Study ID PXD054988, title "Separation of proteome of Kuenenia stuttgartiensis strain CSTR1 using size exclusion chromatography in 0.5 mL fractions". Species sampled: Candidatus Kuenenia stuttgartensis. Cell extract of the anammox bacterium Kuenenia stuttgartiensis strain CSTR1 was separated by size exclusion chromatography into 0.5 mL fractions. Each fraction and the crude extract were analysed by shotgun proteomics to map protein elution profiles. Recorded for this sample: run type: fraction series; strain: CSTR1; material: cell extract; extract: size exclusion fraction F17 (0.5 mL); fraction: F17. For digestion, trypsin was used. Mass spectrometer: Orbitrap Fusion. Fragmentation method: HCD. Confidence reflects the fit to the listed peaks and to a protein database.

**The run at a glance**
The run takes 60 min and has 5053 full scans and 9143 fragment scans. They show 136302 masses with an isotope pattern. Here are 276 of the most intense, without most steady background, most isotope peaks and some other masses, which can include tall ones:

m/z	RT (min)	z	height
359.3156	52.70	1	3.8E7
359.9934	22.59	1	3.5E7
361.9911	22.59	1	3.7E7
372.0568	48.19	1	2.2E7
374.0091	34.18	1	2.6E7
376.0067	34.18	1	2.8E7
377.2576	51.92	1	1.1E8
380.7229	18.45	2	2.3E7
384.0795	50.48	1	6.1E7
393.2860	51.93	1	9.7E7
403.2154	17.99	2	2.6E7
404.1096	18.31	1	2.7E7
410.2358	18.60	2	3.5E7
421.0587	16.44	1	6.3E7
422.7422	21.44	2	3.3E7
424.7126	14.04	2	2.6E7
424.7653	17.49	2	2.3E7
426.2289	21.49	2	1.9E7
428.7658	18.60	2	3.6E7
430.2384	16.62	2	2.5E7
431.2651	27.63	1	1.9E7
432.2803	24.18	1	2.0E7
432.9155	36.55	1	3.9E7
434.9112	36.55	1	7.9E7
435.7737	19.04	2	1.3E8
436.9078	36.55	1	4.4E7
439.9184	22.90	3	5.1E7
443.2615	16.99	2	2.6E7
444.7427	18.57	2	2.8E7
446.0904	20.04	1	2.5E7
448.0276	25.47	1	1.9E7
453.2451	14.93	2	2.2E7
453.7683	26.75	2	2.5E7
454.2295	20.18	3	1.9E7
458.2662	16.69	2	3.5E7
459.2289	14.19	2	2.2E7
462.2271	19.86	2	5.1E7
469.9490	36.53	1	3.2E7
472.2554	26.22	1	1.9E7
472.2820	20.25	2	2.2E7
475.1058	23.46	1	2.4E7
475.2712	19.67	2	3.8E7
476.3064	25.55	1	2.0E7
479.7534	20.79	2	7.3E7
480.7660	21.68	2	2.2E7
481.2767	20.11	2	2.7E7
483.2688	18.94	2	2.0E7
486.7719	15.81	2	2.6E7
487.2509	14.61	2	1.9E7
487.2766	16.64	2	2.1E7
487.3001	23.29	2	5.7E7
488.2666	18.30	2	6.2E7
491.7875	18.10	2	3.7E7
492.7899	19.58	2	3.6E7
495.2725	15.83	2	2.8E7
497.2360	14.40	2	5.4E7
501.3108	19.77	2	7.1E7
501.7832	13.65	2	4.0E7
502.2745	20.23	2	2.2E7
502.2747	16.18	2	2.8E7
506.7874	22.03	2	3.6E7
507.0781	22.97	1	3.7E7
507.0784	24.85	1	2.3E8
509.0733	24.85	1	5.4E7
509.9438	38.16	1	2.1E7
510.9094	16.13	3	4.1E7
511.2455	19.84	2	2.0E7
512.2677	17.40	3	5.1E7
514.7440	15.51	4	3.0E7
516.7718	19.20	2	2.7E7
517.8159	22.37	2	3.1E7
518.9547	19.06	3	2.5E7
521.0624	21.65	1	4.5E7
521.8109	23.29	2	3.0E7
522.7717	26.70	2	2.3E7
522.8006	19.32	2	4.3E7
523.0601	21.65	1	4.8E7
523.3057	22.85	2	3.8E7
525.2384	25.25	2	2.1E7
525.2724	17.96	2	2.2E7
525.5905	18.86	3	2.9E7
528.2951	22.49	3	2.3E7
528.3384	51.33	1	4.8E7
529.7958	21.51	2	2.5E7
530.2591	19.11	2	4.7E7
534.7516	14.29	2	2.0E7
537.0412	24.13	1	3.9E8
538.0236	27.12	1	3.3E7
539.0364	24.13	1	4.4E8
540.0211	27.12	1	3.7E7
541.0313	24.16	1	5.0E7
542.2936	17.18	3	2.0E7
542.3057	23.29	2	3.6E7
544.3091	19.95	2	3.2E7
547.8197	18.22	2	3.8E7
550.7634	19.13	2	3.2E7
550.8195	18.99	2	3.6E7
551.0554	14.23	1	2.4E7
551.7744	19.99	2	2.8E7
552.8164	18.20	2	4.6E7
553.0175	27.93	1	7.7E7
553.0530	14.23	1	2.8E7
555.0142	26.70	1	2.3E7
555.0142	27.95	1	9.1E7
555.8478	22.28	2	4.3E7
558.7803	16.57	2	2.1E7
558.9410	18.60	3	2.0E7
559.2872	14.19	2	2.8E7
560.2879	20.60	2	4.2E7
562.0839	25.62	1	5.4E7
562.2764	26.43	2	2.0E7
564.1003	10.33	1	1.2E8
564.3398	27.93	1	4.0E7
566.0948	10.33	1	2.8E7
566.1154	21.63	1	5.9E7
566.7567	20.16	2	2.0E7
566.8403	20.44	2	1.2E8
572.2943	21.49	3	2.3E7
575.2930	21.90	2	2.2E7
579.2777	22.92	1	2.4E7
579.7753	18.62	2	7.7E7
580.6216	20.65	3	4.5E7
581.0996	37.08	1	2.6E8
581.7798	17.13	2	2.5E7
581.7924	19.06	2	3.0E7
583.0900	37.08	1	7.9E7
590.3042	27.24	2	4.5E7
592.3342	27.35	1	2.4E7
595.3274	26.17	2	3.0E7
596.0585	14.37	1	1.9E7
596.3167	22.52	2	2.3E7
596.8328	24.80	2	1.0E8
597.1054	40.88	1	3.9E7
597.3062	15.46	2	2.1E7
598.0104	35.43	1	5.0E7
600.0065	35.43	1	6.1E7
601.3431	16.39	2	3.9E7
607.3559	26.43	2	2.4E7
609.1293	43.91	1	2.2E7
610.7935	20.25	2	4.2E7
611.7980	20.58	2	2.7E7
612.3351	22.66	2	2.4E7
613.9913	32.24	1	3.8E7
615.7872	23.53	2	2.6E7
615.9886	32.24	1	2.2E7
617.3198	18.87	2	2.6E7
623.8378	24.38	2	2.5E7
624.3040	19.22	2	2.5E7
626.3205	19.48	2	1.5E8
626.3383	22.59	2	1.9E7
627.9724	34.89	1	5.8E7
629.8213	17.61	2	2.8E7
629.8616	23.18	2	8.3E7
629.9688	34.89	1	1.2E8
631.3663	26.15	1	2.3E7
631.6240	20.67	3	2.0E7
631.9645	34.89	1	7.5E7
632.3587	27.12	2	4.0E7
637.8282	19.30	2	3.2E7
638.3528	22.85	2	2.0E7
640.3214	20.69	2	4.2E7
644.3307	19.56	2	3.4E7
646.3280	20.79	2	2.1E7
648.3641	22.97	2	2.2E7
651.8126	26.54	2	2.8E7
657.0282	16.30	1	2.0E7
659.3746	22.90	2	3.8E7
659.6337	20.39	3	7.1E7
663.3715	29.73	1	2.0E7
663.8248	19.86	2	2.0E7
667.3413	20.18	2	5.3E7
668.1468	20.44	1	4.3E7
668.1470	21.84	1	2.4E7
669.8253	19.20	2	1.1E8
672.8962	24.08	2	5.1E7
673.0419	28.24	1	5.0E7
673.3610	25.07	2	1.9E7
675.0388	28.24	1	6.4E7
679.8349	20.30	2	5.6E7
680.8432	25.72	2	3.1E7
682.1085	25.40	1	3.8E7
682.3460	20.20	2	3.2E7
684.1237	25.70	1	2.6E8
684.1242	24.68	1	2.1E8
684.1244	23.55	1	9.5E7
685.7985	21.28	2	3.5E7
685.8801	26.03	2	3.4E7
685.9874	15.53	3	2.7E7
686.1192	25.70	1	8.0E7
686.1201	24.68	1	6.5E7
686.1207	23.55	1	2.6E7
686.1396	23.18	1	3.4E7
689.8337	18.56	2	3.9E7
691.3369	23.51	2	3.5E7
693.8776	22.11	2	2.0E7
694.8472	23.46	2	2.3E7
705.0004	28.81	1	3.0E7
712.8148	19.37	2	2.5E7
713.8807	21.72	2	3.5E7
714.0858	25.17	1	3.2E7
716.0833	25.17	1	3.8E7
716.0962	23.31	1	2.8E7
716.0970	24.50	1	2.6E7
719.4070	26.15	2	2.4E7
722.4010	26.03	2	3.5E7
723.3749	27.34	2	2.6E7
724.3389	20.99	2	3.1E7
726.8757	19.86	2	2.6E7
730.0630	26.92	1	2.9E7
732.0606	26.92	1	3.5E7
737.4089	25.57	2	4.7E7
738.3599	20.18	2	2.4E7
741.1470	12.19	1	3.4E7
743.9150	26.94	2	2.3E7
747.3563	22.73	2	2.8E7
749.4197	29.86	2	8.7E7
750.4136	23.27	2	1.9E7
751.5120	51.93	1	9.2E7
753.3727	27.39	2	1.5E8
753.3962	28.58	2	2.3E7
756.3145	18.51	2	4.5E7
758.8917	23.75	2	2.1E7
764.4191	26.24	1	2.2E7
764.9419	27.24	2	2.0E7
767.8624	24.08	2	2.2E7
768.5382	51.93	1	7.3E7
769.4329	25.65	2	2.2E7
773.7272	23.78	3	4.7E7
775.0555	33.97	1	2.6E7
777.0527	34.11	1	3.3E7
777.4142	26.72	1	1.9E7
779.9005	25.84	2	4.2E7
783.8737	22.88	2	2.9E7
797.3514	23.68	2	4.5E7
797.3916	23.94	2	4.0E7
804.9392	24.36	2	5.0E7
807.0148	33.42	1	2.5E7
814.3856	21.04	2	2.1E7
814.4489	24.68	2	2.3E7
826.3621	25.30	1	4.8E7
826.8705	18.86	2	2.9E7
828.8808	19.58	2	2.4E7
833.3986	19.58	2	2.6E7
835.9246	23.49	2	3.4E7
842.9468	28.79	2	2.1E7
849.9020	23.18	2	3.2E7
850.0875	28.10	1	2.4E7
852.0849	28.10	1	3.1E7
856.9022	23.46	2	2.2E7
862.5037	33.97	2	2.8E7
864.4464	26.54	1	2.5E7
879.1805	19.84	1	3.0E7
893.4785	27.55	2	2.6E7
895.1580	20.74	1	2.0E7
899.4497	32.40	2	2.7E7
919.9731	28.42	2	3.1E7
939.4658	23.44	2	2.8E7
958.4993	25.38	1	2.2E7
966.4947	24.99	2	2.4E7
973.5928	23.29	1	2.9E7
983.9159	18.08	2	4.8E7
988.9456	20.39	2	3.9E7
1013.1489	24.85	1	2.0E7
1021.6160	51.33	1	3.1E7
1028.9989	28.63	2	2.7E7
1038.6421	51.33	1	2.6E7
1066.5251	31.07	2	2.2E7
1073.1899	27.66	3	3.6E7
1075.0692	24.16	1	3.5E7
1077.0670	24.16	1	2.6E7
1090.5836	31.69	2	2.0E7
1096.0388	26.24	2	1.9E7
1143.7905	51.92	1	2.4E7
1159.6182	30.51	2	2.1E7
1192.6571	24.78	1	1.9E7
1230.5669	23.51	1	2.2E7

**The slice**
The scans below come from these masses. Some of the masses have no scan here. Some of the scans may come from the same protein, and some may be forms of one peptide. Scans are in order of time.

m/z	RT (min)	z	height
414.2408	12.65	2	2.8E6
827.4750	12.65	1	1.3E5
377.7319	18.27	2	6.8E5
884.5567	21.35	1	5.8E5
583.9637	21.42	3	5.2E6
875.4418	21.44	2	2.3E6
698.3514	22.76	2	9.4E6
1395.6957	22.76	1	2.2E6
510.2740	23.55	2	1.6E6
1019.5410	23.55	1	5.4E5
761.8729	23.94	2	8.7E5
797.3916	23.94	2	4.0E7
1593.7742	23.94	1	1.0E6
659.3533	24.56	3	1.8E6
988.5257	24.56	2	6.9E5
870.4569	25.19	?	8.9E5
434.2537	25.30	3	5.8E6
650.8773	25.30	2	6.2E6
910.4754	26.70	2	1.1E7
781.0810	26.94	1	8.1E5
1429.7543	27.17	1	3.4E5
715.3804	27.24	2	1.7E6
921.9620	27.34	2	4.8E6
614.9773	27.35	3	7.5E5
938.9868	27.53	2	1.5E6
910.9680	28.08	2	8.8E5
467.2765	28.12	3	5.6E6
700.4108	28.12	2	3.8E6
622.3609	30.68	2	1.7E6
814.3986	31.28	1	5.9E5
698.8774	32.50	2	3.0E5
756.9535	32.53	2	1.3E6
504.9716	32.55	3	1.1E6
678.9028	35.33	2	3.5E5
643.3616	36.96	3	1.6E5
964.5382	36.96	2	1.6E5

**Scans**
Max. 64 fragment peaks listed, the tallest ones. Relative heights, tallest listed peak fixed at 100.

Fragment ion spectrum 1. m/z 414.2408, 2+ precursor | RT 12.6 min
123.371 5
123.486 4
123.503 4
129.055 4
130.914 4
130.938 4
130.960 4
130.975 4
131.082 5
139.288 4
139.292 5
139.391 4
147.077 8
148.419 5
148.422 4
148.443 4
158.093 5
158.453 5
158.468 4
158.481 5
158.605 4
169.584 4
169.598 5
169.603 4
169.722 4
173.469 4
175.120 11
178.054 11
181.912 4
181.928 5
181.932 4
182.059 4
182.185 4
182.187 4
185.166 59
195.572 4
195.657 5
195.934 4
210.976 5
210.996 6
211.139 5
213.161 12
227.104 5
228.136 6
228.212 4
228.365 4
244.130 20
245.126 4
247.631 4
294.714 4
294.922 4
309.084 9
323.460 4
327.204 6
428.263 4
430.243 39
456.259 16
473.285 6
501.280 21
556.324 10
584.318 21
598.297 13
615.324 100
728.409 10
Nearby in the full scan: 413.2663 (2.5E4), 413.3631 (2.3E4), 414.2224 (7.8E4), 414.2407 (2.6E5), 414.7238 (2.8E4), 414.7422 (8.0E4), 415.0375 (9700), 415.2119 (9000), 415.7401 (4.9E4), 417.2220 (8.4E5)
Possible sequences:
#1 VINAPASR (0.99)
Assigned peaks: 175.120 [y1], 430.243 [y4], 501.280 [y5], 615.324 [y6], 728.409 [y7], 213.161 [b2], 327.204 [b3], 158.093 [y1-NH3], 245.126 [y2-NH3], 598.297 [y6-NH3], 185.166 [a2], 228.136 [int. IN]

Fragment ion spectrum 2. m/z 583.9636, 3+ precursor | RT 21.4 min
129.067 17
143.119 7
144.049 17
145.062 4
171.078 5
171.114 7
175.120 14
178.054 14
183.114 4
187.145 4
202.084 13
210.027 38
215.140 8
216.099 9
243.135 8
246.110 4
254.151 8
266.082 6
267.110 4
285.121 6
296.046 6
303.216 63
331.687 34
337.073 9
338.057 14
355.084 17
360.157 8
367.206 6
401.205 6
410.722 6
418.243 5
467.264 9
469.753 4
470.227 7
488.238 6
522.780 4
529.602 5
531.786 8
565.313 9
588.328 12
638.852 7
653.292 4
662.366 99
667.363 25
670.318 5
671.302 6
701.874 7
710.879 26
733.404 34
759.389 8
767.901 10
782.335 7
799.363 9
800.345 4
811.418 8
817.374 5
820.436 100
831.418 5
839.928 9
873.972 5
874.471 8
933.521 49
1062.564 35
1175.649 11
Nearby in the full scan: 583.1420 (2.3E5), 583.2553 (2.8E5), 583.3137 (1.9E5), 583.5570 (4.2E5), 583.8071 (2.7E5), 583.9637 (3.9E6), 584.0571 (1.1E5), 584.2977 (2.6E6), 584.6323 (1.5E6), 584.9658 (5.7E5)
Possible sequences:
#1 AGSNSGTLEISAPFDKR (0.99)
Assigned peaks: 175.120 [y1], 303.216 [y2], 418.243 [y3], 565.313 [y4], 662.366 [y5], 331.687 [y5²⁺], 733.404 [y6], 367.206 [y6²⁺], 820.436 [y7], 410.722 [y7²⁺], 933.521 [y8], 467.264 [y8²⁺], 1062.564 [y9], 531.786 [y9²⁺], 1175.649 [y10], 588.328 [y10²⁺], 638.852 [y11²⁺], 667.363 [y12²⁺], 710.879 [y13²⁺], 767.901 [y14²⁺], 811.418 [y15²⁺], 839.928 [y16²⁺], 129.067 [b2], 216.099 [b3], 817.374 [b9], 522.780 [y9-H2O²⁺], 701.874 [y13-H2O²⁺], 759.389 [y14-NH3²⁺], 831.418 [y16-NH3²⁺], 670.318 [b8-H2O], 671.302 [b8-NH3], 799.363 [b9-H2O], 800.345 [b9-NH3], 145.062 [int. GS], 187.145 [int. TL-CO], 202.084 [int. SN], 215.140 [int. TL], 243.135 [int. LE], 246.110 [int. SGT], 360.157 [int. PFD], 401.205 [int. GTLE]

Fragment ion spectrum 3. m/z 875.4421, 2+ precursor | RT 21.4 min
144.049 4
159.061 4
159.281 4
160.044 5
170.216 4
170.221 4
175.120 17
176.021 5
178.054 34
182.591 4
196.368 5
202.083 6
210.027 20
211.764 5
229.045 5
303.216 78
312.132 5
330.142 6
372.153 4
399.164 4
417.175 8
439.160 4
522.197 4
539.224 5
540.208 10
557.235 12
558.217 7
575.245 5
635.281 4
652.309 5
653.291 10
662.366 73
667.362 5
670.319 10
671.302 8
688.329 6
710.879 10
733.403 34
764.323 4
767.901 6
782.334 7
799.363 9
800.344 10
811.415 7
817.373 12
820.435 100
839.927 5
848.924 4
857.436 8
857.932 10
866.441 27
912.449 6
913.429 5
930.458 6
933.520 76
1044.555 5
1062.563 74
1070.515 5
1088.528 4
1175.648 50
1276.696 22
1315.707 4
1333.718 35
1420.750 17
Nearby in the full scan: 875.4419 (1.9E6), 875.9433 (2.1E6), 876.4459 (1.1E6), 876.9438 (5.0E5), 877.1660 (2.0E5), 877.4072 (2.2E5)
Same neutral mass as scan 2, at another charge and at about the same time. Shared peaks include that scan's y8, y9, y10, y12²⁺, y13²⁺, y14²⁺, y15²⁺ and y16²⁺.
Possible sequences:
#1 AGSNSGTLEISAPFDKR (0.99)
Assigned peaks: 175.120 [y1], 303.216 [y2], 662.366 [y5], 733.403 [y6], 820.435 [y7], 933.520 [y8], 1062.563 [y9], 1175.648 [y10], 1276.696 [y11], 1333.718 [y12], 667.362 [y12²⁺], 1420.750 [y13], 710.879 [y13²⁺], 767.901 [y14²⁺], 811.415 [y15²⁺], 839.927 [y16²⁺], 330.142 [b4], 417.175 [b5], 575.245 [b7], 688.329 [b8], 817.373 [b9], 930.458 [b10], 1088.528 [b12], 1044.555 [y9-H2O], 1315.707 [y12-H2O], 312.132 [b4-H2O], 399.164 [b5-H2O], 557.235 [b7-H2O], 558.217 [b7-NH3], 670.319 [b8-H2O], 671.302 [b8-NH3], 799.363 [b9-H2O], 800.344 [b9-NH3], 912.449 [b10-H2O], 913.429 [b10-NH3], 1070.515 [b12-H2O], 866.441 [parent-H2O²⁺], 202.083 [int. SN]

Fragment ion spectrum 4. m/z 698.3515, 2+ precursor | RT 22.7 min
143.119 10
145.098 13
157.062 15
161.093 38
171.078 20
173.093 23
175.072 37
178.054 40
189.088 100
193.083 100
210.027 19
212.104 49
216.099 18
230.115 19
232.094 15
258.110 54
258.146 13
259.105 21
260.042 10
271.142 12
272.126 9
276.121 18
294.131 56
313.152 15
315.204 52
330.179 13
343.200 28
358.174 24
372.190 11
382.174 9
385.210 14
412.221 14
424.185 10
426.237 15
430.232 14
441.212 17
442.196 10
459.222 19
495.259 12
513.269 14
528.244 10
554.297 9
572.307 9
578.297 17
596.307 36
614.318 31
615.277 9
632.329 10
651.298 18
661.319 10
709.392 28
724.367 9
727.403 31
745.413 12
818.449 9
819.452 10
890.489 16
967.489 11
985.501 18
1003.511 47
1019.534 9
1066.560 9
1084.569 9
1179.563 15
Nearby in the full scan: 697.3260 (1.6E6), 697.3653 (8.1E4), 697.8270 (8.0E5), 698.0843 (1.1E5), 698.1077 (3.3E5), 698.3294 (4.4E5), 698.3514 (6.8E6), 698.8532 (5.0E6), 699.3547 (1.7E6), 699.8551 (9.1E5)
Possible sequences:
#1 ATGLSTTISNGVTSS (0.99)
Assigned peaks: 193.083 [y2], 294.131 [y3], 651.298 [y7], 173.093 [b2], 230.115 [b3], 343.200 [b4], 430.232 [b5], 632.329 [b7], 745.413 [b8], 1003.511 [b11], 175.072 [y2-H2O], 276.121 [y3-H2O], 212.104 [b3-H2O], 412.221 [b5-H2O], 513.269 [b6-H2O], 614.318 [b7-H2O], 727.403 [b8-H2O], 985.501 [b11-H2O], 1084.569 [b12-H2O], 145.098 [a2], 315.204 [a4], 161.093 [int. ST-CO], 171.078 [int. ST-H2O], 189.088 [int. ST], 258.146 [int. GLS], 259.105 [int. SNG], 271.142 [int. NGV], 358.174 [int. SNGV], 372.190 [int. ISNG]

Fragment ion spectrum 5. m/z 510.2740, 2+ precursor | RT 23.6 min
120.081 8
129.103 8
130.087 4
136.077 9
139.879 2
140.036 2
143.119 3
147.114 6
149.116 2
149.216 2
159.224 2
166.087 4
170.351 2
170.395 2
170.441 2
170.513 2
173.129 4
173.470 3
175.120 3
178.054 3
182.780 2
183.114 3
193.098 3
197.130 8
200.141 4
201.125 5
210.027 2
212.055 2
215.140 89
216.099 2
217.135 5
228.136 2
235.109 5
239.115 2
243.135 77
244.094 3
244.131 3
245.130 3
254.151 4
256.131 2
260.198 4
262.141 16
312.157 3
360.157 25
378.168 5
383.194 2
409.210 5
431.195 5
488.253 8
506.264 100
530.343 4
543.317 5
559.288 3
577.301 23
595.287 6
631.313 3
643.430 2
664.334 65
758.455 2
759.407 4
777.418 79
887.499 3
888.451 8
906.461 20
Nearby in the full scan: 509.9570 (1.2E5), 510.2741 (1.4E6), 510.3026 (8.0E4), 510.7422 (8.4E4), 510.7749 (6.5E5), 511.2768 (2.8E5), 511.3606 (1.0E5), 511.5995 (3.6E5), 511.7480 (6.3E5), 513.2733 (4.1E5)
Possible sequences:
#1 LEISAPFDK (0.99)
Assigned peaks: 147.114 [y1], 262.141 [y2], 409.210 [y3], 506.264 [y4], 577.301 [y5], 664.334 [y6], 777.418 [y7], 906.461 [y8], 243.135 [b2], 129.103 [y1-H2O], 130.087 [y1-NH3], 244.131 [y2-H2O], 488.253 [y4-H2O], 559.288 [y5-H2O], 759.407 [y7-H2O], 888.451 [y8-H2O], 215.140 [a2], 173.129 [int. IS-CO], 183.114 [int. IS-H2O], 201.125 [int. IS], 217.135 [int. PF-CO], 245.130 [int. PF], 256.131 [int. SAP], 360.157 [int. PFD], 431.195 [int. APFD], 120.081 [imm F]

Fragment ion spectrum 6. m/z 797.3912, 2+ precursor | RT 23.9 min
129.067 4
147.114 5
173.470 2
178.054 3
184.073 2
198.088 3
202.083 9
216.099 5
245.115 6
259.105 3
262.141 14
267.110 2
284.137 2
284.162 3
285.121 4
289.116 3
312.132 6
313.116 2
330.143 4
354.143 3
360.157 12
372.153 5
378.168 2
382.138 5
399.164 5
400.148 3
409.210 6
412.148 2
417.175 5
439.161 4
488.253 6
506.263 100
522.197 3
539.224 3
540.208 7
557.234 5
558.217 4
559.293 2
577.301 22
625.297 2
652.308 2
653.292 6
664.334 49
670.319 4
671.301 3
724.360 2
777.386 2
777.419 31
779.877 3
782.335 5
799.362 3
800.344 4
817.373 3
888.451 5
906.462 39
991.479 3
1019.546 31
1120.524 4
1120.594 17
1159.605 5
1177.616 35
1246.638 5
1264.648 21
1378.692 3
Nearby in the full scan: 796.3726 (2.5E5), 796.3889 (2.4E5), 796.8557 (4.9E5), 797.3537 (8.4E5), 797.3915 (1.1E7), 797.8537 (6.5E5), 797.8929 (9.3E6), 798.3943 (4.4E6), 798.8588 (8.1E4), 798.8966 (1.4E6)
Relative to scan 2, the neutral mass is about 156.10 Da lighter. Shared peaks include that scan's b2, b3 and b9. Shifted by that mass: scan 2's y2 to 147.114 (y1 here), y3 to 262.141 (y2 here), y4 to 409.210 (y3 here), y5 to 506.263 (y4 here), y6 to 577.301 (y5 here).
Possible sequences:
#1 AGSNSGTLEISAPFDK (0.99)
Assigned peaks: 147.114 [y1], 262.141 [y2], 409.210 [y3], 506.263 [y4], 577.301 [y5], 664.334 [y6], 777.419 [y7], 906.462 [y8], 1019.546 [y9], 1120.594 [y10], 1177.616 [y11], 1264.648 [y12], 1378.692 [y13], 129.067 [b2], 216.099 [b3], 330.143 [b4], 417.175 [b5], 817.373 [b9], 245.115 [y2-NH3], 488.253 [y4-H2O], 559.293 [y5-H2O], 888.451 [y8-H2O], 1159.605 [y11-H2O], 1246.638 [y12-H2O], 724.360 [y14-H2O²⁺], 198.088 [b3-H2O], 312.132 [b4-H2O], 313.116 [b4-NH3], 399.164 [b5-H2O], 400.148 [b5-NH3], 557.234 [b7-H2O], 558.217 [b7-NH3], 670.319 [b8-H2O], 671.301 [b8-NH3], 799.362 [b9-H2O], 800.344 [b9-NH3], 184.073 [int. SN-H2O], 202.083 [int. SN], 259.105 [int. GSN], 289.116 [int. SNS], 360.157 [int. PFD]

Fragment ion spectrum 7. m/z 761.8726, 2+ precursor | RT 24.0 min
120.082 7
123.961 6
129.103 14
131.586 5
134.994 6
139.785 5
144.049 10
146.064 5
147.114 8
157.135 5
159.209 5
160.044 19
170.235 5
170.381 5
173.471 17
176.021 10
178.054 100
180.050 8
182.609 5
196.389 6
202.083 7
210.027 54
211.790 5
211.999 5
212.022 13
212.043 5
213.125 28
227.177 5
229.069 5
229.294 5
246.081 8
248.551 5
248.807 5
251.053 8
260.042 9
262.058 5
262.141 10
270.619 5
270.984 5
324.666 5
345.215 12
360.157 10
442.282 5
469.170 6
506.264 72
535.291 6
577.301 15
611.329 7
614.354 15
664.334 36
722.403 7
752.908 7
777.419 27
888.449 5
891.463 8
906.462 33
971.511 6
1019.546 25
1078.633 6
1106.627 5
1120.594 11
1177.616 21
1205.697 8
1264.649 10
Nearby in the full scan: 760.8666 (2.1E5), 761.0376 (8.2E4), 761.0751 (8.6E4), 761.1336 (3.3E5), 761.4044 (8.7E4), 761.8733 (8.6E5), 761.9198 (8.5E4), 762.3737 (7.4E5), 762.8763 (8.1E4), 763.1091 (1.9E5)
Against scan 6, this peptide measures about 71.04 Da lighter. The two peak together, so the shorter may have broken off the longer in the ion source. The peaks in common include scan 6's y5, y6, y7, y8, y9, y10, y11 and y12.
Possible sequences:
#1 GSNSGTLEISAPFDK (0.99)
Assigned peaks: 147.114 [y1], 262.141 [y2], 506.264 [y4], 577.301 [y5], 664.334 [y6], 777.419 [y7], 906.462 [y8], 1019.546 [y9], 1120.594 [y10], 1177.616 [y11], 1264.649 [y12], 129.103 [y1-H2O], 888.449 [y8-H2O], 360.157 [int. PFD], 120.082 [imm F]

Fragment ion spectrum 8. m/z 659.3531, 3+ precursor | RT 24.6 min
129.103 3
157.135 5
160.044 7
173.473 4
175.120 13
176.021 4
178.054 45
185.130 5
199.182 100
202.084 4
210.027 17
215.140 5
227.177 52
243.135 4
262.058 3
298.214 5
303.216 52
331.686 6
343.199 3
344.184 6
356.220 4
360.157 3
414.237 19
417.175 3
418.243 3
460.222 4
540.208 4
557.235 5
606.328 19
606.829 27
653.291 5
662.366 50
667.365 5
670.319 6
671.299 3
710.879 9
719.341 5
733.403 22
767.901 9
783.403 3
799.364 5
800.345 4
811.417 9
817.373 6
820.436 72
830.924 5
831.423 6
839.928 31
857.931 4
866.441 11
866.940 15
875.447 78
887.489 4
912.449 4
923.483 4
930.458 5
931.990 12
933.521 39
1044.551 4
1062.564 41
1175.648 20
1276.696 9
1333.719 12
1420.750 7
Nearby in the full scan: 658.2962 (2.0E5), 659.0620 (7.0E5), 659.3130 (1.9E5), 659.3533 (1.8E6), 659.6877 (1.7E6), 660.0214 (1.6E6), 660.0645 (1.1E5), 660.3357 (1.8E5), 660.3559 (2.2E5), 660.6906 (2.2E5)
Compared with scan 3, the neutral mass is about 226.17 Da heavier. Recurring here: that scan's y11, y12, y12²⁺, y13, y13²⁺, y14²⁺, y15²⁺ and y16²⁺.
Possible sequences:
#1 ILAGSNSGTLEISAPFDKR (0.99)
Assigned peaks: 175.120 [y1], 303.216 [y2], 418.243 [y3], 662.366 [y5], 331.686 [y5²⁺], 733.403 [y6], 820.436 [y7], 933.521 [y8], 1062.564 [y9], 1175.648 [y10], 1276.696 [y11], 1333.719 [y12], 667.365 [y12²⁺], 1420.750 [y13], 710.879 [y13²⁺], 767.901 [y14²⁺], 811.417 [y15²⁺], 839.928 [y16²⁺], 875.447 [y17²⁺], 931.990 [y18²⁺], 227.177 [b2], 298.214 [b3], 1044.551 [y9-H2O], 830.924 [y16-H2O²⁺], 866.441 [y17-H2O²⁺], 866.940 [y17-NH3²⁺], 923.483 [y18-NH3²⁺], 783.403 [b9-H2O], 199.182 [a2], 157.135 [int. LA-CO], 185.130 [int. LA], 202.084 [int. SN], 215.140 [int. TL], 243.135 [int. LE], 344.184 [int. TLE], 356.220 [int. LEI], 360.157 [int. PFD], 831.423 [y16-H2O²⁺ isotope]

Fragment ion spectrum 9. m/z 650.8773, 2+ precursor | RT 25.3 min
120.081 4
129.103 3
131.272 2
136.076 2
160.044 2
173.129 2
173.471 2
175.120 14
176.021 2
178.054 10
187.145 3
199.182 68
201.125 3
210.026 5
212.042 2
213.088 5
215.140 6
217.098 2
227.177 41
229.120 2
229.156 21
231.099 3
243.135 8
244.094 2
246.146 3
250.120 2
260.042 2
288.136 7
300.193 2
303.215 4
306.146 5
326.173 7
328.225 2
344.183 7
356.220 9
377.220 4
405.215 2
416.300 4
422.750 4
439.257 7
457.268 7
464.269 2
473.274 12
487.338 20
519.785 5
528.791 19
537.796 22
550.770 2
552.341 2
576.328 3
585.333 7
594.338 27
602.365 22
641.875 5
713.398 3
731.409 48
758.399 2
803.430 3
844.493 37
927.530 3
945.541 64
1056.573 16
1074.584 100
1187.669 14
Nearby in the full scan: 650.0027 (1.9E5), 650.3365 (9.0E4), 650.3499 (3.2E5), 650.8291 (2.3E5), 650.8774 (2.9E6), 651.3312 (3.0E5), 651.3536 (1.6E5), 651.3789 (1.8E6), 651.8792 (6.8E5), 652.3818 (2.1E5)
Possible sequences:
#1 ILETLEDALKR (0.99)
Assigned peaks: 175.120 [y1], 303.215 [y2], 416.300 [y3], 487.338 [y4], 602.365 [y5], 731.409 [y6], 844.493 [y7], 422.750 [y7²⁺], 945.541 [y8], 473.274 [y8²⁺], 1074.584 [y9], 537.796 [y9²⁺], 1187.669 [y10], 594.338 [y10²⁺], 227.177 [b2], 356.220 [b3], 457.268 [b4], 585.333 [y5-NH3], 713.398 [y6-H2O], 927.530 [y8-H2O], 464.269 [y8-H2O²⁺], 1056.573 [y9-H2O], 528.791 [y9-H2O²⁺], 439.257 [b4-H2O], 552.341 [b5-H2O], 199.182 [a2], 328.225 [a3], 641.875 [parent-H2O²⁺], 187.145 [int. TL-CO], 213.088 [int. ET-H2O], 215.140 [int. TL], 231.099 [int. ET], 243.135 [int. LE], 326.173 [int. LET-H2O], 344.183 [int. LET]

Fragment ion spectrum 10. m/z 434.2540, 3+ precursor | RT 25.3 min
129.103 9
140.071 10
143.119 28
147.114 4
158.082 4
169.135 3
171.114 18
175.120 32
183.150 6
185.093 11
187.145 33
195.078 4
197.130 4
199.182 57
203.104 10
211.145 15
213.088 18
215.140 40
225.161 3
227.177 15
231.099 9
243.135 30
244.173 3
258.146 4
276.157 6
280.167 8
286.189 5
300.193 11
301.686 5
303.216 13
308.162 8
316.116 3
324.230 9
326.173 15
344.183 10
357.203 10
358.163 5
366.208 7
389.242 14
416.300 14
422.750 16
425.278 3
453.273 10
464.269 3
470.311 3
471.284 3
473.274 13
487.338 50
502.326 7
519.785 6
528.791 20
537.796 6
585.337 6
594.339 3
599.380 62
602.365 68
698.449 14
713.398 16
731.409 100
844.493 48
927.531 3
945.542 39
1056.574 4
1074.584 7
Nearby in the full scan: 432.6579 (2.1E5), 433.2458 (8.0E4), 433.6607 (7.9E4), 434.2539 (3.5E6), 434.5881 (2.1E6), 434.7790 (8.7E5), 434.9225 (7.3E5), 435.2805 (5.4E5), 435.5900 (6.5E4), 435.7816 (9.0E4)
The same neutral mass as scan 9, in a different charge state and at about the same time. Recurring here: that scan's y6, y7, y7²⁺, y8, y8²⁺, y9, y9²⁺ and y10²⁺.
Possible sequences:
#1 ILETLEDALKR (0.99)
Assigned peaks: 175.120 [y1], 303.216 [y2], 416.300 [y3], 487.338 [y4], 244.173 [y4²⁺], 602.365 [y5], 301.686 [y5²⁺], 731.409 [y6], 366.208 [y6²⁺], 844.493 [y7], 422.750 [y7²⁺], 945.542 [y8], 473.274 [y8²⁺], 1074.584 [y9], 537.796 [y9²⁺], 594.339 [y10²⁺], 227.177 [b2], 286.189 [y2-NH3], 470.311 [y4-NH3], 585.337 [y5-NH3], 713.398 [y6-H2O], 357.203 [y6-H2O²⁺], 927.531 [y8-H2O], 464.269 [y8-H2O²⁺], 1056.574 [y9-H2O], 528.791 [y9-H2O²⁺], 199.182 [a2], 187.145 [int. TL-CO], 197.130 [int. TL-H2O], 203.104 [int. ET-CO], 213.088 [int. ET-H2O], 215.140 [int. TL], 231.099 [int. ET], 243.135 [int. LE], 316.116 [int. EDA], 326.173 [int. LET-H2O], 344.183 [int. LET], 358.163 [int. LED]

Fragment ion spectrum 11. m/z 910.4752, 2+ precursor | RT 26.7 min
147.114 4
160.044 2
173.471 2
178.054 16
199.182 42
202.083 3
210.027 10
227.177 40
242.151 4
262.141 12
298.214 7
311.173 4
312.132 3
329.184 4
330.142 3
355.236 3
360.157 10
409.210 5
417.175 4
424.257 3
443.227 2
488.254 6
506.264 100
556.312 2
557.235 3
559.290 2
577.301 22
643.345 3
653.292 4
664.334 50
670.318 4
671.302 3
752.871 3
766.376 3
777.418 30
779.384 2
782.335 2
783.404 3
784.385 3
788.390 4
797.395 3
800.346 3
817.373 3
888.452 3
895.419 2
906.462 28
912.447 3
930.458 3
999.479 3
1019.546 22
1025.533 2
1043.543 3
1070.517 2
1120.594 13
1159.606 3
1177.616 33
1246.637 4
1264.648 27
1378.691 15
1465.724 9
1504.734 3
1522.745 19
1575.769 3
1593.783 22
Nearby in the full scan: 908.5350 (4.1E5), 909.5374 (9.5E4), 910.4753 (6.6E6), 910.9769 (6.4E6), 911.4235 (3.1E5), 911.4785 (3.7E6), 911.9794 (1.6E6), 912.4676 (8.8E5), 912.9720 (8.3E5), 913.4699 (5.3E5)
Relative to scan 8, the neutral mass is about 156.10 Da lighter. Recurring here: that scan's b2 and b3. Moved by the same mass: scan 8's y2 to 147.114 (y1 here), y3 to 262.141 (y2 here), y5 to 506.264 (y4 here), y6 to 577.301 (y5 here), y7 to 664.334 (y6 here).
Possible sequences:
#1 ILAGSNSGTLEISAPFDK (0.99)
Assigned peaks: 147.114 [y1], 262.141 [y2], 409.210 [y3], 506.264 [y4], 577.301 [y5], 664.334 [y6], 777.418 [y7], 906.462 [y8], 1019.546 [y9], 1120.594 [y10], 1177.616 [y11], 1264.648 [y12], 1378.691 [y13], 1465.724 [y14], 1522.745 [y15], 1593.783 [y16], 797.395 [y16²⁺], 227.177 [b2], 298.214 [b3], 355.236 [b4], 556.312 [b6], 643.345 [b7], 1043.543 [b11], 488.254 [y4-H2O], 559.290 [y5-H2O], 888.452 [y8-H2O], 1159.606 [y11-H2O], 1246.637 [y12-H2O], 1504.734 [y15-H2O], 752.871 [y15-H2O²⁺], 1575.769 [y16-H2O], 788.390 [y16-H2O²⁺], 424.257 [b5-H2O], 783.404 [b9-H2O], 784.385 [b9-NH3], 1025.533 [b11-H2O], 199.182 [a2], 202.083 [int. SN], 242.151 [int. LAG], 329.184 [int. LAGS], 330.142 [int. AGSN], 360.157 [int. PFD]

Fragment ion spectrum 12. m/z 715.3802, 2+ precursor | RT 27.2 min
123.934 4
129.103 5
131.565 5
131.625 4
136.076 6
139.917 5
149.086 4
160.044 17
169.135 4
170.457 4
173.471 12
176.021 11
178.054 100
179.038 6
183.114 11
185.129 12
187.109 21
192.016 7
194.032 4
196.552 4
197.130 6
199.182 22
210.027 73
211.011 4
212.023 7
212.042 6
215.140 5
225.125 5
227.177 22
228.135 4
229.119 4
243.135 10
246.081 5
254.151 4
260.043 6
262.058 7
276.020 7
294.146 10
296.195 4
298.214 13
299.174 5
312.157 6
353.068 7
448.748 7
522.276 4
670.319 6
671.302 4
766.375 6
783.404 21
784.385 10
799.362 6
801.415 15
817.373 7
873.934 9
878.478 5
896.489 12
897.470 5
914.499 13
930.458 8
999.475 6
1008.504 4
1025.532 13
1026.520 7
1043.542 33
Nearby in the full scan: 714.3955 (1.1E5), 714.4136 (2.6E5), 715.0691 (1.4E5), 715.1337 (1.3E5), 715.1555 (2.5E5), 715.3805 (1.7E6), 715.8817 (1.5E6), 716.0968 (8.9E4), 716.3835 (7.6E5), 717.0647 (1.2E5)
Compared with scan 11, the neutral mass is about 390.19 Da lighter. Shared peaks include that scan's b2, b3 and b11. Shifted by that mass: scan 11's y5 to 187.109 (y2 here).
Possible sequences:
#1 ILAGSNSGTLEISAP (0.90)
Assigned peaks: 187.109 [y2], 227.177 [b2], 298.214 [b3], 801.415 [b9], 914.499 [b10], 1043.542 [b11], 783.404 [b9-H2O], 784.385 [b9-NH3], 896.489 [b10-H2O], 897.470 [b10-NH3], 1025.532 [b11-H2O], 1026.520 [b11-NH3], 199.182 [a2]

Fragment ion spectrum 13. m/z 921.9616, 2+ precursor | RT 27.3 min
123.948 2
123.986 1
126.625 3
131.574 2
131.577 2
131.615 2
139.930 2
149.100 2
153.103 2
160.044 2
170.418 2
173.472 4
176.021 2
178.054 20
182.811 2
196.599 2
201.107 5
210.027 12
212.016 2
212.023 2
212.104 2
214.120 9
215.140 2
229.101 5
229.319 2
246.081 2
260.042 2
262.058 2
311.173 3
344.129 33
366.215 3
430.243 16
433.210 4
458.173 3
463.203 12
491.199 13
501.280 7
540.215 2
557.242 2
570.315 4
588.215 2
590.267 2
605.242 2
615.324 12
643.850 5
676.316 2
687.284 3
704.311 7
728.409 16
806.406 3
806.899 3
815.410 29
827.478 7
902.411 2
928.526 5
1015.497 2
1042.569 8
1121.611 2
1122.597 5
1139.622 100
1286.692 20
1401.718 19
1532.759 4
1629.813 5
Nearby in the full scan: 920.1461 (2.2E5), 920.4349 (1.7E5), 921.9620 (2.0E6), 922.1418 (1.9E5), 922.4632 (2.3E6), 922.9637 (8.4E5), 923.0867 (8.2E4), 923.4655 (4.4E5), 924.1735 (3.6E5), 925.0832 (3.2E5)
Relative to scan 1, this peptide measures about 1015.44 Da heavier. Shared peaks include scan 1's y4, y5, y6 and y7.
Possible sequences:
#1 VNPMDFPNTVINAPASR (0.99)
Assigned peaks: 430.243 [y4], 501.280 [y5], 615.324 [y6], 728.409 [y7], 827.478 [y8], 928.526 [y9], 1042.569 [y10], 1139.622 [y11], 570.315 [y11²⁺], 1286.692 [y12], 643.850 [y12²⁺], 1401.718 [y13], 1532.759 [y14], 1629.813 [y15], 815.410 [y15²⁺], 214.120 [b2], 311.173 [b3], 557.242 [b5], 704.311 [b6], 1121.611 [y11-H2O], 1122.597 [y11-NH3], 806.406 [y15-H2O²⁺], 806.899 [y15-NH3²⁺], 540.215 [b5-NH3], 687.284 [b6-NH3], 676.316 [a6], 201.107 [int. PM-CO], 212.104 [int. NP], 229.101 [int. PM], 344.129 [int. PMD], 458.173 [int. NPMD], 491.199 [int. PMDF]

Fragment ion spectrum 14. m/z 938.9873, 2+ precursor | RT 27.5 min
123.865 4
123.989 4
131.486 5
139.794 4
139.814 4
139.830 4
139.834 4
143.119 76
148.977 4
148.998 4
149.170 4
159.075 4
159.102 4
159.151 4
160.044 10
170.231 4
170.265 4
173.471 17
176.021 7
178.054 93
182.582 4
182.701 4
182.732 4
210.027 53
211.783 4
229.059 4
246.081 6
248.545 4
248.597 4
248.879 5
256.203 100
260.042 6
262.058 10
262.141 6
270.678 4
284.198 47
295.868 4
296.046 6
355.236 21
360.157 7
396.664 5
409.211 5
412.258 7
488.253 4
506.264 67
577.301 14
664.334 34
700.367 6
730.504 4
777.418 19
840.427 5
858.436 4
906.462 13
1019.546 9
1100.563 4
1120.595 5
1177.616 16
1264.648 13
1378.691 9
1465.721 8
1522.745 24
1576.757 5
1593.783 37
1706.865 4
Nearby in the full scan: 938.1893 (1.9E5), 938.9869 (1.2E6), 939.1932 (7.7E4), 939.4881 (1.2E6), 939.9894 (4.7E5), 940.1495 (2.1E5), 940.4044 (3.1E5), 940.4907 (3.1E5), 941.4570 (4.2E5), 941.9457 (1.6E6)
Relative to scan 11, the neutral mass is about 57.02 Da heavier. Recurring here: scan 11's y9, y10, y11, y12, y13, y14, y15 and y16. Shifted by that mass: that scan's b2 to 284.198, b3 to 355.236, b4 to 412.258, b7 to 700.367, b11 to 1100.563.
Possible sequences:
#1 (+57.02)-ILAGSNSGTLEISAPFDK (0.80)
Assigned peaks: 262.141 [y2], 409.211 [y3], 506.264 [y4], 577.301 [y5], 664.334 [y6], 777.418 [y7], 906.462 [y8], 1019.546 [y9], 1120.595 [y10], 1177.616 [y11], 1264.648 [y12], 1378.691 [y13], 1465.721 [y14], 1522.745 [y15], 1593.783 [y16], 1706.865 [y17], 284.198 [b2], 355.236 [b3], 412.258 [b4], 700.367 [b7], 858.436 [b9], 1100.563 [b11], 488.253 [y4-H2O], 1576.757 [y16-NH3], 840.427 [b9-H2O], 143.119 [a1], 256.203 [a2], 360.157 [int. PFD]

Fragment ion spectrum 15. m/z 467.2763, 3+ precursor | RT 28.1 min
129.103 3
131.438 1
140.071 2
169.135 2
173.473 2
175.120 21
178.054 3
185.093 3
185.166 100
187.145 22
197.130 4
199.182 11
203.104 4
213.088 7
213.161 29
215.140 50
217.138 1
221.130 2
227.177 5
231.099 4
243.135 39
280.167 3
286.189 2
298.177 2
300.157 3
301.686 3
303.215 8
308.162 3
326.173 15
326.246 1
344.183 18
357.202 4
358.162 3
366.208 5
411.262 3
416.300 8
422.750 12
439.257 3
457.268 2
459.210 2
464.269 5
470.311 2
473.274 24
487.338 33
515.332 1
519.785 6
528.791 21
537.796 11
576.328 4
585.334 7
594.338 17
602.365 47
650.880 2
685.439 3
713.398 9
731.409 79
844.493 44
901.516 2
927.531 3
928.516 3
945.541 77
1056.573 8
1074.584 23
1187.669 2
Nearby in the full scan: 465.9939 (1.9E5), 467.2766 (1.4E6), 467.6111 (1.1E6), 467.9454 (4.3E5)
Relative to scan 10, this peptide measures about 99.07 Da heavier. Recurring here: that scan's y6²⁺, y7, y7²⁺, y8, y8²⁺, y9, y9²⁺ and y10²⁺. Shifted by that mass: scan 10's b2 to 326.246 (b3 here).
Possible sequences:
#1 VILETLEDALKR (0.99)
Assigned peaks: 175.120 [y1], 303.215 [y2], 416.300 [y3], 487.338 [y4], 602.365 [y5], 301.686 [y5²⁺], 731.409 [y6], 366.208 [y6²⁺], 844.493 [y7], 422.750 [y7²⁺], 945.541 [y8], 473.274 [y8²⁺], 1074.584 [y9], 537.796 [y9²⁺], 1187.669 [y10], 594.338 [y10²⁺], 650.880 [y11²⁺], 213.161 [b2], 326.246 [b3], 286.189 [y2-NH3], 470.311 [y4-NH3], 585.334 [y5-NH3], 713.398 [y6-H2O], 357.202 [y6-H2O²⁺], 927.531 [y8-H2O], 928.516 [y8-NH3], 464.269 [y8-H2O²⁺], 1056.573 [y9-H2O], 528.791 [y9-H2O²⁺], 185.166 [a2], 187.145 [int. TL-CO], 197.130 [int. TL-H2O], 199.182 [int. IL-CO], 203.104 [int. ET-CO], 213.088 [int. ET-H2O], 215.140 [int. TL], 227.177 [int. IL], 231.099 [int. ET], 243.135 [int. LE], 300.157 [int. DAL], 326.173 [int. LET-H2O], 344.183 [int. LET], 358.162 [int. LED], 457.268 [int. ILET], 459.210 [int. TLED]

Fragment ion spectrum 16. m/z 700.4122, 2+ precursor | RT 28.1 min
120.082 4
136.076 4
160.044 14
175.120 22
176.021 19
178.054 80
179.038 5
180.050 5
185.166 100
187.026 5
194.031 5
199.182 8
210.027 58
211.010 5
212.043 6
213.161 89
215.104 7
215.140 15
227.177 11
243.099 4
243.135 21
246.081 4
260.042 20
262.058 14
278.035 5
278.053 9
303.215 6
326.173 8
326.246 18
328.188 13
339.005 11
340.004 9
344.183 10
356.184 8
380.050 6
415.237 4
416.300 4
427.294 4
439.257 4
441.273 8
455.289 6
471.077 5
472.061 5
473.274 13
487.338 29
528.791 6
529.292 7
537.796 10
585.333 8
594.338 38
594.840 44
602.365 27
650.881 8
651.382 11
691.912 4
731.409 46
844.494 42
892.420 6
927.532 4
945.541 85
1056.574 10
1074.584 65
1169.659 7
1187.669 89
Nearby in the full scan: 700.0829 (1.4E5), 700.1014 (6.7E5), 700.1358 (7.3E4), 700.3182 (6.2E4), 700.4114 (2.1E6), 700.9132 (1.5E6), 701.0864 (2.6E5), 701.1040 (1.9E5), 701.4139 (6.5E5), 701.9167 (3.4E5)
The same neutral mass as scan 15, at another charge and at about the same time. The peaks in common include scan 15's y7, y8, y8²⁺, y9, y9²⁺, y10, y10²⁺ and y11²⁺.
Possible sequences:
#1 VILETLEDALKR (0.99)
Assigned peaks: 175.120 [y1], 303.215 [y2], 416.300 [y3], 487.338 [y4], 602.365 [y5], 731.409 [y6], 844.494 [y7], 945.541 [y8], 473.274 [y8²⁺], 1074.584 [y9], 537.796 [y9²⁺], 1187.669 [y10], 594.338 [y10²⁺], 650.881 [y11²⁺], 213.161 [b2], 326.246 [b3], 455.289 [b4], 585.333 [y5-NH3], 927.532 [y8-H2O], 1056.574 [y9-H2O], 528.791 [y9-H2O²⁺], 1169.659 [y10-H2O], 185.166 [a2], 427.294 [a4], 199.182 [int. IL-CO], 215.140 [int. TL], 227.177 [int. IL], 243.135 [int. LE], 326.173 [int. LET-H2O], 344.183 [int. LET], 529.292 [y9-H2O²⁺ isotope], 594.840 [y10²⁺ isotope], 651.382 [y11²⁺ isotope]

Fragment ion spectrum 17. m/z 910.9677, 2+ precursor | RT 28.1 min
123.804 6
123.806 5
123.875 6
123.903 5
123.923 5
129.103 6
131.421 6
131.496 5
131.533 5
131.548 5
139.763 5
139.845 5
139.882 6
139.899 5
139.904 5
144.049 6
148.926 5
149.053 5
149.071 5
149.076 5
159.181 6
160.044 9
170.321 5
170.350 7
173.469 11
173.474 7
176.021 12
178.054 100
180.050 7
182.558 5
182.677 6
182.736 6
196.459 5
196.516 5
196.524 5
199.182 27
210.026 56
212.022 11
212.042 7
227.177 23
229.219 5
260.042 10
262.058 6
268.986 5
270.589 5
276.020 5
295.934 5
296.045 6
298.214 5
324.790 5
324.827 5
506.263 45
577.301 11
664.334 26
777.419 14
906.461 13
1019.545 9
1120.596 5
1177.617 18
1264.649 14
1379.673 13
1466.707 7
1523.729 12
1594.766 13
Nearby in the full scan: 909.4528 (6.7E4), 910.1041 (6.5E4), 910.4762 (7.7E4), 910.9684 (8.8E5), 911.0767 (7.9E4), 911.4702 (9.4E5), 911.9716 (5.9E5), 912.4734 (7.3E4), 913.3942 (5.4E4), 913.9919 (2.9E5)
Relative to scan 11, the neutral mass is about 0.99 Da heavier. Shared peaks include scan 11's y5, y6, y7, y8, y9, y10, y11 and y12. Moved by the same mass: that scan's y13 to 1379.673, y14 to 1466.707, y15 to 1523.729, y16 to 1594.766.
Possible sequences:
#1 ILAGSN(+0.98)SGTLEISAPFDK (0.99)
Assigned peaks: 506.263 [y4], 577.301 [y5], 664.334 [y6], 777.419 [y7], 906.461 [y8], 1019.545 [y9], 1120.596 [y10], 1177.617 [y11], 1264.649 [y12], 1379.673 [y13], 1466.707 [y14], 1523.729 [y15], 1594.766 [y16], 227.177 [b2], 298.214 [b3], 129.103 [y1-H2O], 199.182 [a2]

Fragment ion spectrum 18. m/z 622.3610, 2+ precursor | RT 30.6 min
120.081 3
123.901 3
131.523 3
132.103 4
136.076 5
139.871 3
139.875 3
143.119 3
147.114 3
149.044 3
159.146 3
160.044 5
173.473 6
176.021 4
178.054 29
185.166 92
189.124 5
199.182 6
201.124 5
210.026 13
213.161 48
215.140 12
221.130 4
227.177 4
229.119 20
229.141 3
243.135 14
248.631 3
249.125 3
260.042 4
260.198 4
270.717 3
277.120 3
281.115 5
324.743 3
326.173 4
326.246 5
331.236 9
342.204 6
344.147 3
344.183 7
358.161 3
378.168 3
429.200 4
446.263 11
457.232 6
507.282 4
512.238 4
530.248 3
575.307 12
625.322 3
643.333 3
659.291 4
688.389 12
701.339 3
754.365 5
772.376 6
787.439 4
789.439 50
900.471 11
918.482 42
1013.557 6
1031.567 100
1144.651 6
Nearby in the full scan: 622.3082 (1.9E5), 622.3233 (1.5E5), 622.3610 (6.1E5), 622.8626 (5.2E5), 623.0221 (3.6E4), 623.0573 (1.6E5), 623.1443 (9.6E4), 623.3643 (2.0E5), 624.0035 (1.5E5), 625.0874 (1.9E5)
Against scan 15, this peptide measures about 156.10 Da lighter. Recurring here: that scan's b2 and b3. Shifted by that mass: scan 15's y2 to 147.114 (y1 here), y3 to 260.198 (y2 here), y4 to 331.236 (y3 here), y5 to 446.263 (y4 here), y6 to 575.307 (y5 here).
Possible sequences:
#1 VILETLEDALK (0.99)
Assigned peaks: 147.114 [y1], 260.198 [y2], 331.236 [y3], 446.263 [y4], 575.307 [y5], 688.389 [y6], 789.439 [y7], 918.482 [y8], 1031.567 [y9], 1144.651 [y10], 213.161 [b2], 326.246 [b3], 900.471 [y8-H2O], 1013.557 [y9-H2O], 507.282 [y9-H2O²⁺], 185.166 [a2], 199.182 [int. IL-CO], 215.140 [int. TL], 227.177 [int. IL], 243.135 [int. LE], 326.173 [int. LET-H2O], 344.183 [int. LET], 358.161 [int. LED], 429.200 [int. LEDA]

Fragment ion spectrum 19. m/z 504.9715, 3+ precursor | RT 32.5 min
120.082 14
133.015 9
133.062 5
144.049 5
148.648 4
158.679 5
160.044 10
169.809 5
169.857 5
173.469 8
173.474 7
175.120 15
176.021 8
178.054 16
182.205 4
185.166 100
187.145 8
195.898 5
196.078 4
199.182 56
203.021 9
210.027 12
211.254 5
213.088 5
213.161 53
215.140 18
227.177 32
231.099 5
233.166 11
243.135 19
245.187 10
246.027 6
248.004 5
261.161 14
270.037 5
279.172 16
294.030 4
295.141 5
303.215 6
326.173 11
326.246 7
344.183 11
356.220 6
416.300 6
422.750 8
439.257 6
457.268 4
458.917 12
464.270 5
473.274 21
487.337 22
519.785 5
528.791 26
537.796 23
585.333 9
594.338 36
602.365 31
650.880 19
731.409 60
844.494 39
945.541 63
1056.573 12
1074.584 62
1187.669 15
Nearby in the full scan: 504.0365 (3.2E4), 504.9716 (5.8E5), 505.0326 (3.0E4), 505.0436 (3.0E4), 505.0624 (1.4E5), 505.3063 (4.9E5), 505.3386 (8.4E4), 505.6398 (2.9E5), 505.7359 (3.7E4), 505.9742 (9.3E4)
Compared with scan 16, this peptide measures about 113.08 Da heavier. Recurring here: scan 16's y7, y8, y8²⁺, y9, y9²⁺, y10, y10²⁺ and y11²⁺. Shifted by that mass: scan 16's b2 to 326.246 (b3 here).
Possible sequences:
#1 LVILETLEDALKR (0.99)
Assigned peaks: 175.120 [y1], 303.215 [y2], 416.300 [y3], 487.337 [y4], 602.365 [y5], 731.409 [y6], 844.494 [y7], 422.750 [y7²⁺], 945.541 [y8], 473.274 [y8²⁺], 1074.584 [y9], 537.796 [y9²⁺], 1187.669 [y10], 594.338 [y10²⁺], 650.880 [y11²⁺], 213.161 [b2], 326.246 [b3], 585.333 [y5-NH3], 464.270 [y8-H2O²⁺], 1056.573 [y9-H2O], 528.791 [y9-H2O²⁺], 185.166 [a2], 187.145 [int. TL-CO], 199.182 [int. IL-CO], 213.088 [int. ET-H2O], 215.140 [int. TL], 227.177 [int. IL], 231.099 [int. ET], 243.135 [int. LE], 326.173 [int. LET-H2O], 344.183 [int. LET], 356.220 [int. ILE], 457.268 [int. ILET]

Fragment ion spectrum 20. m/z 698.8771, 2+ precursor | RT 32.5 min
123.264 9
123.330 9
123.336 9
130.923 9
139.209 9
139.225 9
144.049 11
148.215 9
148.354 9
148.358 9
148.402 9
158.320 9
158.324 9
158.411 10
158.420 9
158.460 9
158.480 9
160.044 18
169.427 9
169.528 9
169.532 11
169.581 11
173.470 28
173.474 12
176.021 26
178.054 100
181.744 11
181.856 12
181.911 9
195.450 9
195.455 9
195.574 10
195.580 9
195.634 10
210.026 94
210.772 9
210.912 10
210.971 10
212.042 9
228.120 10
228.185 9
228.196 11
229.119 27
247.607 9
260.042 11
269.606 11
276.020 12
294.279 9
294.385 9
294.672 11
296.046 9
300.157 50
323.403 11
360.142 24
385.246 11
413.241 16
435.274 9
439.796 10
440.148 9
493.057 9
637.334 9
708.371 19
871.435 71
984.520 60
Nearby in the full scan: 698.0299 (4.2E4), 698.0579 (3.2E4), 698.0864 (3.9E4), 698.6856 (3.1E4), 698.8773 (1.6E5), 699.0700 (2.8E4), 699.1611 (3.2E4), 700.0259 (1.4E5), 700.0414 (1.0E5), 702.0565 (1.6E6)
Possible sequences:
#1 IDAIIYASDFLR (0.99)
Assigned peaks: 435.274 [y3], 637.334 [y5], 708.371 [y6], 871.435 [y7], 984.520 [y8], 229.119 [b2], 300.157 [b3], 413.241 [b4], 385.246 [a4]

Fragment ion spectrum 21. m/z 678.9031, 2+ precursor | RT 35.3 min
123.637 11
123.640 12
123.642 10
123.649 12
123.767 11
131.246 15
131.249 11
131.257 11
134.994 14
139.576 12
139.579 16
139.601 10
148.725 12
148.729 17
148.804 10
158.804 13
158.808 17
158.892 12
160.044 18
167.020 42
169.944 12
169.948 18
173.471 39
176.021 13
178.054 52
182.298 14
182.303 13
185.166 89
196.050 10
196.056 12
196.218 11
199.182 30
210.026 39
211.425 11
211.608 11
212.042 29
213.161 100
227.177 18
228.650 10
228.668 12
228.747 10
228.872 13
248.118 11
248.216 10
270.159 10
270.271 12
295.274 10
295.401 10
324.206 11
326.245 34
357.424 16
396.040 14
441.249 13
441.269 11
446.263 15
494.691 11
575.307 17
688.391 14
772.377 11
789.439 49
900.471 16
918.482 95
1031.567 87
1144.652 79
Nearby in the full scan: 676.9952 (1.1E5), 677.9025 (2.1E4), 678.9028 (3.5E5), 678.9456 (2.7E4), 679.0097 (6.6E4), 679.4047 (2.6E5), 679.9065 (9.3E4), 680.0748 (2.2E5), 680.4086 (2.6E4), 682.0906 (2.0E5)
Relative to scan 18, the neutral mass is about 113.08 Da heavier. Shared peaks include that scan's y4, y5, y6, y7, y8, y9 and y10. Shifted by that mass: that scan's b2 to 326.245 (b3 here).
Possible sequences:
#1 LVILETLEDALK (0.99)
Assigned peaks: 446.263 [y4], 575.307 [y5], 688.391 [y6], 789.439 [y7], 918.482 [y8], 1031.567 [y9], 1144.652 [y10], 213.161 [b2], 326.245 [b3], 900.471 [y8-H2O], 185.166 [a2], 199.182 [int. IL-CO], 227.177 [int. IL]

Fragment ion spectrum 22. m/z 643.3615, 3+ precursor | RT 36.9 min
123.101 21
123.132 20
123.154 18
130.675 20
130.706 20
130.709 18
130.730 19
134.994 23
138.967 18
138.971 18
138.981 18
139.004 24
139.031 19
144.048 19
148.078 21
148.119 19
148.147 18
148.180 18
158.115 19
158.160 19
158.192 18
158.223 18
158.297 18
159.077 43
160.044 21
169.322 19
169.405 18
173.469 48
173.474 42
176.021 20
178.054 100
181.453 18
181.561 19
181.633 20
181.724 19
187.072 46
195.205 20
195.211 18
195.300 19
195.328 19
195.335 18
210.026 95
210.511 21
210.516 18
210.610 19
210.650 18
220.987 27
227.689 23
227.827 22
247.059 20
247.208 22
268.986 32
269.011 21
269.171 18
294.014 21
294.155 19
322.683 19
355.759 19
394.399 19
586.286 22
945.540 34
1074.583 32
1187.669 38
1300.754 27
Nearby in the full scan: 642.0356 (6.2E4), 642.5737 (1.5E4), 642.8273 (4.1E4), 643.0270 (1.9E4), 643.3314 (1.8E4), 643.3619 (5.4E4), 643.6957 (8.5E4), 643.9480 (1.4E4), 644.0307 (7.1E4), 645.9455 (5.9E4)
Compared with scan 19, the neutral mass is about 415.17 Da heavier. Shared peaks include that scan's y8, y9 and y10.
Possible sequences:
#1 GEASALVILETLEDALKR (0.65)
Assigned peaks: 945.540 [y8], 1074.583 [y9], 1187.669 [y10], 1300.754 [y11], 187.072 [b2], 159.077 [a2]

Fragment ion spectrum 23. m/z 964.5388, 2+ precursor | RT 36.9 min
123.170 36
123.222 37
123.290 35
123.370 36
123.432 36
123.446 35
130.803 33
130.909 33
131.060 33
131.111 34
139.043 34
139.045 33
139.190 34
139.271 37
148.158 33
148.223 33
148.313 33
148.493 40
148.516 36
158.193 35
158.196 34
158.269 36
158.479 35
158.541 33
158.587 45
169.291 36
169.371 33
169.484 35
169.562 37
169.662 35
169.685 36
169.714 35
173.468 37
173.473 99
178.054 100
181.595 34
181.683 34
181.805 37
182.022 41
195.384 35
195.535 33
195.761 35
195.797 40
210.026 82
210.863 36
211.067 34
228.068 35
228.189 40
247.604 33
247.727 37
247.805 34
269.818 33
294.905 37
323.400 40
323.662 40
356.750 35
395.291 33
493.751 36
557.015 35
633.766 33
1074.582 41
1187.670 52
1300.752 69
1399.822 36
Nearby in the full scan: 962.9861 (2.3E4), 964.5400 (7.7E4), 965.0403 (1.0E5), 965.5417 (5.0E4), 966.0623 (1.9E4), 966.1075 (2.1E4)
Possible sequences:
#1 GEASALVILETLEDALKR (0.60)
Assigned peaks: 1074.582 [y9], 1187.670 [y10], 1300.752 [y11], 1399.822 [y12]

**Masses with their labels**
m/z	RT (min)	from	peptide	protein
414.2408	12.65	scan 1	VINAPASR	3-oxoacyl-(Acyl-carrier-protein) synthase, KASII (A0A6G7GPN6)
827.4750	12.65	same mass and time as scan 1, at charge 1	VINAPASR	3-oxoacyl-(Acyl-carrier-protein) synthase, KASII (A0A6G7GPN6)
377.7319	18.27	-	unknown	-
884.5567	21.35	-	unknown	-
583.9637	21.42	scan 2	AGSNSGTLEISAPFDKR	3-oxoacyl-(Acyl-carrier-protein) synthase, KASII (A0A6G7GPN6)
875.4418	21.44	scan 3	AGSNSGTLEISAPFDKR	3-oxoacyl-(Acyl-carrier-protein) synthase, KASII (A0A6G7GPN6)
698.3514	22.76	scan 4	ATGLSTTISNGVTSS	3-oxoacyl-(Acyl-carrier-protein) synthase, KASII (A0A6G7GPN6)
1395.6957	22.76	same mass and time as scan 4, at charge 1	ATGLSTTISNGVTSS	3-oxoacyl-(Acyl-carrier-protein) synthase, KASII (A0A6G7GPN6)
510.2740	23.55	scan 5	LEISAPFDK	3-oxoacyl-(Acyl-carrier-protein) synthase, KASII (A0A6G7GPN6)
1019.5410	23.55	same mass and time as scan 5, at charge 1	LEISAPFDK	3-oxoacyl-(Acyl-carrier-protein) synthase, KASII (A0A6G7GPN6)
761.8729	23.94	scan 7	GSNSGTLEISAPFDK	3-oxoacyl-(Acyl-carrier-protein) synthase, KASII (A0A6G7GPN6)
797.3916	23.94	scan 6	AGSNSGTLEISAPFDK	3-oxoacyl-(Acyl-carrier-protein) synthase, KASII (A0A6G7GPN6)
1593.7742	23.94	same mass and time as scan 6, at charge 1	AGSNSGTLEISAPFDK	3-oxoacyl-(Acyl-carrier-protein) synthase, KASII (A0A6G7GPN6)
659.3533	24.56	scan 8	ILAGSNSGTLEISAPFDKR	3-oxoacyl-(Acyl-carrier-protein) synthase, KASII (A0A6G7GPN6)
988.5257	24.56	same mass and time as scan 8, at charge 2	ILAGSNSGTLEISAPFDKR	3-oxoacyl-(Acyl-carrier-protein) synthase, KASII (A0A6G7GPN6)
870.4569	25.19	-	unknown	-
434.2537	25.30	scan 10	ILETLEDALKR	3-oxoacyl-(Acyl-carrier-protein) synthase, KASII (A0A6G7GPN6)
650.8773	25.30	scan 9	ILETLEDALKR	3-oxoacyl-(Acyl-carrier-protein) synthase, KASII (A0A6G7GPN6)
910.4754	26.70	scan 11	ILAGSNSGTLEISAPFDK	3-oxoacyl-(Acyl-carrier-protein) synthase, KASII (A0A6G7GPN6)
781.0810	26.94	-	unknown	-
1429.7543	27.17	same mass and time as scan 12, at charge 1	ILAGSNSGTLEISAP	3-oxoacyl-(Acyl-carrier-protein) synthase, KASII (A0A6G7GPN6)
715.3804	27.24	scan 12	ILAGSNSGTLEISAP	3-oxoacyl-(Acyl-carrier-protein) synthase, KASII (A0A6G7GPN6)
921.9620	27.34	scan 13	VNPMDFPNTVINAPASR	3-oxoacyl-(Acyl-carrier-protein) synthase, KASII (A0A6G7GPN6)
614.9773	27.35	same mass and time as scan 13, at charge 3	VNPMDFPNTVINAPASR	3-oxoacyl-(Acyl-carrier-protein) synthase, KASII (A0A6G7GPN6)
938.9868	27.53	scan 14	(+57.02)-ILAGSNSGTLEISAPFDK (uncertain)	3-oxoacyl-(Acyl-carrier-protein) synthase, KASII (A0A6G7GPN6), if the peptide is right
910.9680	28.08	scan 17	ILAGSN(+0.98)SGTLEISAPFDK	3-oxoacyl-(Acyl-carrier-protein) synthase, KASII (A0A6G7GPN6)
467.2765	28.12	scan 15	VILETLEDALKR	3-oxoacyl-(Acyl-carrier-protein) synthase, KASII (A0A6G7GPN6)
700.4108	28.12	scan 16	VILETLEDALKR	3-oxoacyl-(Acyl-carrier-protein) synthase, KASII (A0A6G7GPN6)
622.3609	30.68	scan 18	VILETLEDALK	3-oxoacyl-(Acyl-carrier-protein) synthase, KASII (A0A6G7GPN6)
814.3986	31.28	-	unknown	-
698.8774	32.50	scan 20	IDAIIYASDFLR	3-oxoacyl-(Acyl-carrier-protein) synthase, KASII (A0A6G7GPN6)
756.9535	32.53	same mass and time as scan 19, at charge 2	LVILETLEDALKR	3-oxoacyl-(Acyl-carrier-protein) synthase, KASII (A0A6G7GPN6)
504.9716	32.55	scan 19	LVILETLEDALKR	3-oxoacyl-(Acyl-carrier-protein) synthase, KASII (A0A6G7GPN6)
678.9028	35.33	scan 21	LVILETLEDALK	3-oxoacyl-(Acyl-carrier-protein) synthase, KASII (A0A6G7GPN6)
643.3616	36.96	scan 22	GEASALVILETLEDALKR (uncertain)	3-oxoacyl-(Acyl-carrier-protein) synthase, KASII (A0A6G7GPN6), if the peptide is right
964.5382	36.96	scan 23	GEASALVILETLEDALKR (uncertain)	3-oxoacyl-(Acyl-carrier-protein) synthase, KASII (A0A6G7GPN6), if the peptide is right

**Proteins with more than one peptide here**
- Scans 1, 2, 3, 4, 5, 6, 7, 8, 9, 10, 11, 12, 13, 15, 16, 17, 18, 19, 20 and 21: 16 peptides of 3-oxoacyl-(Acyl-carrier-protein) synthase, KASII (KsCSTR_20960, A0A6G7GPN6, Kuenenia stuttgartiensis). These scans cover residues 130-146, 153-179, 207-225 and 237-249 of its 412 residues. Scans 14, 22 and 23 may belong here too.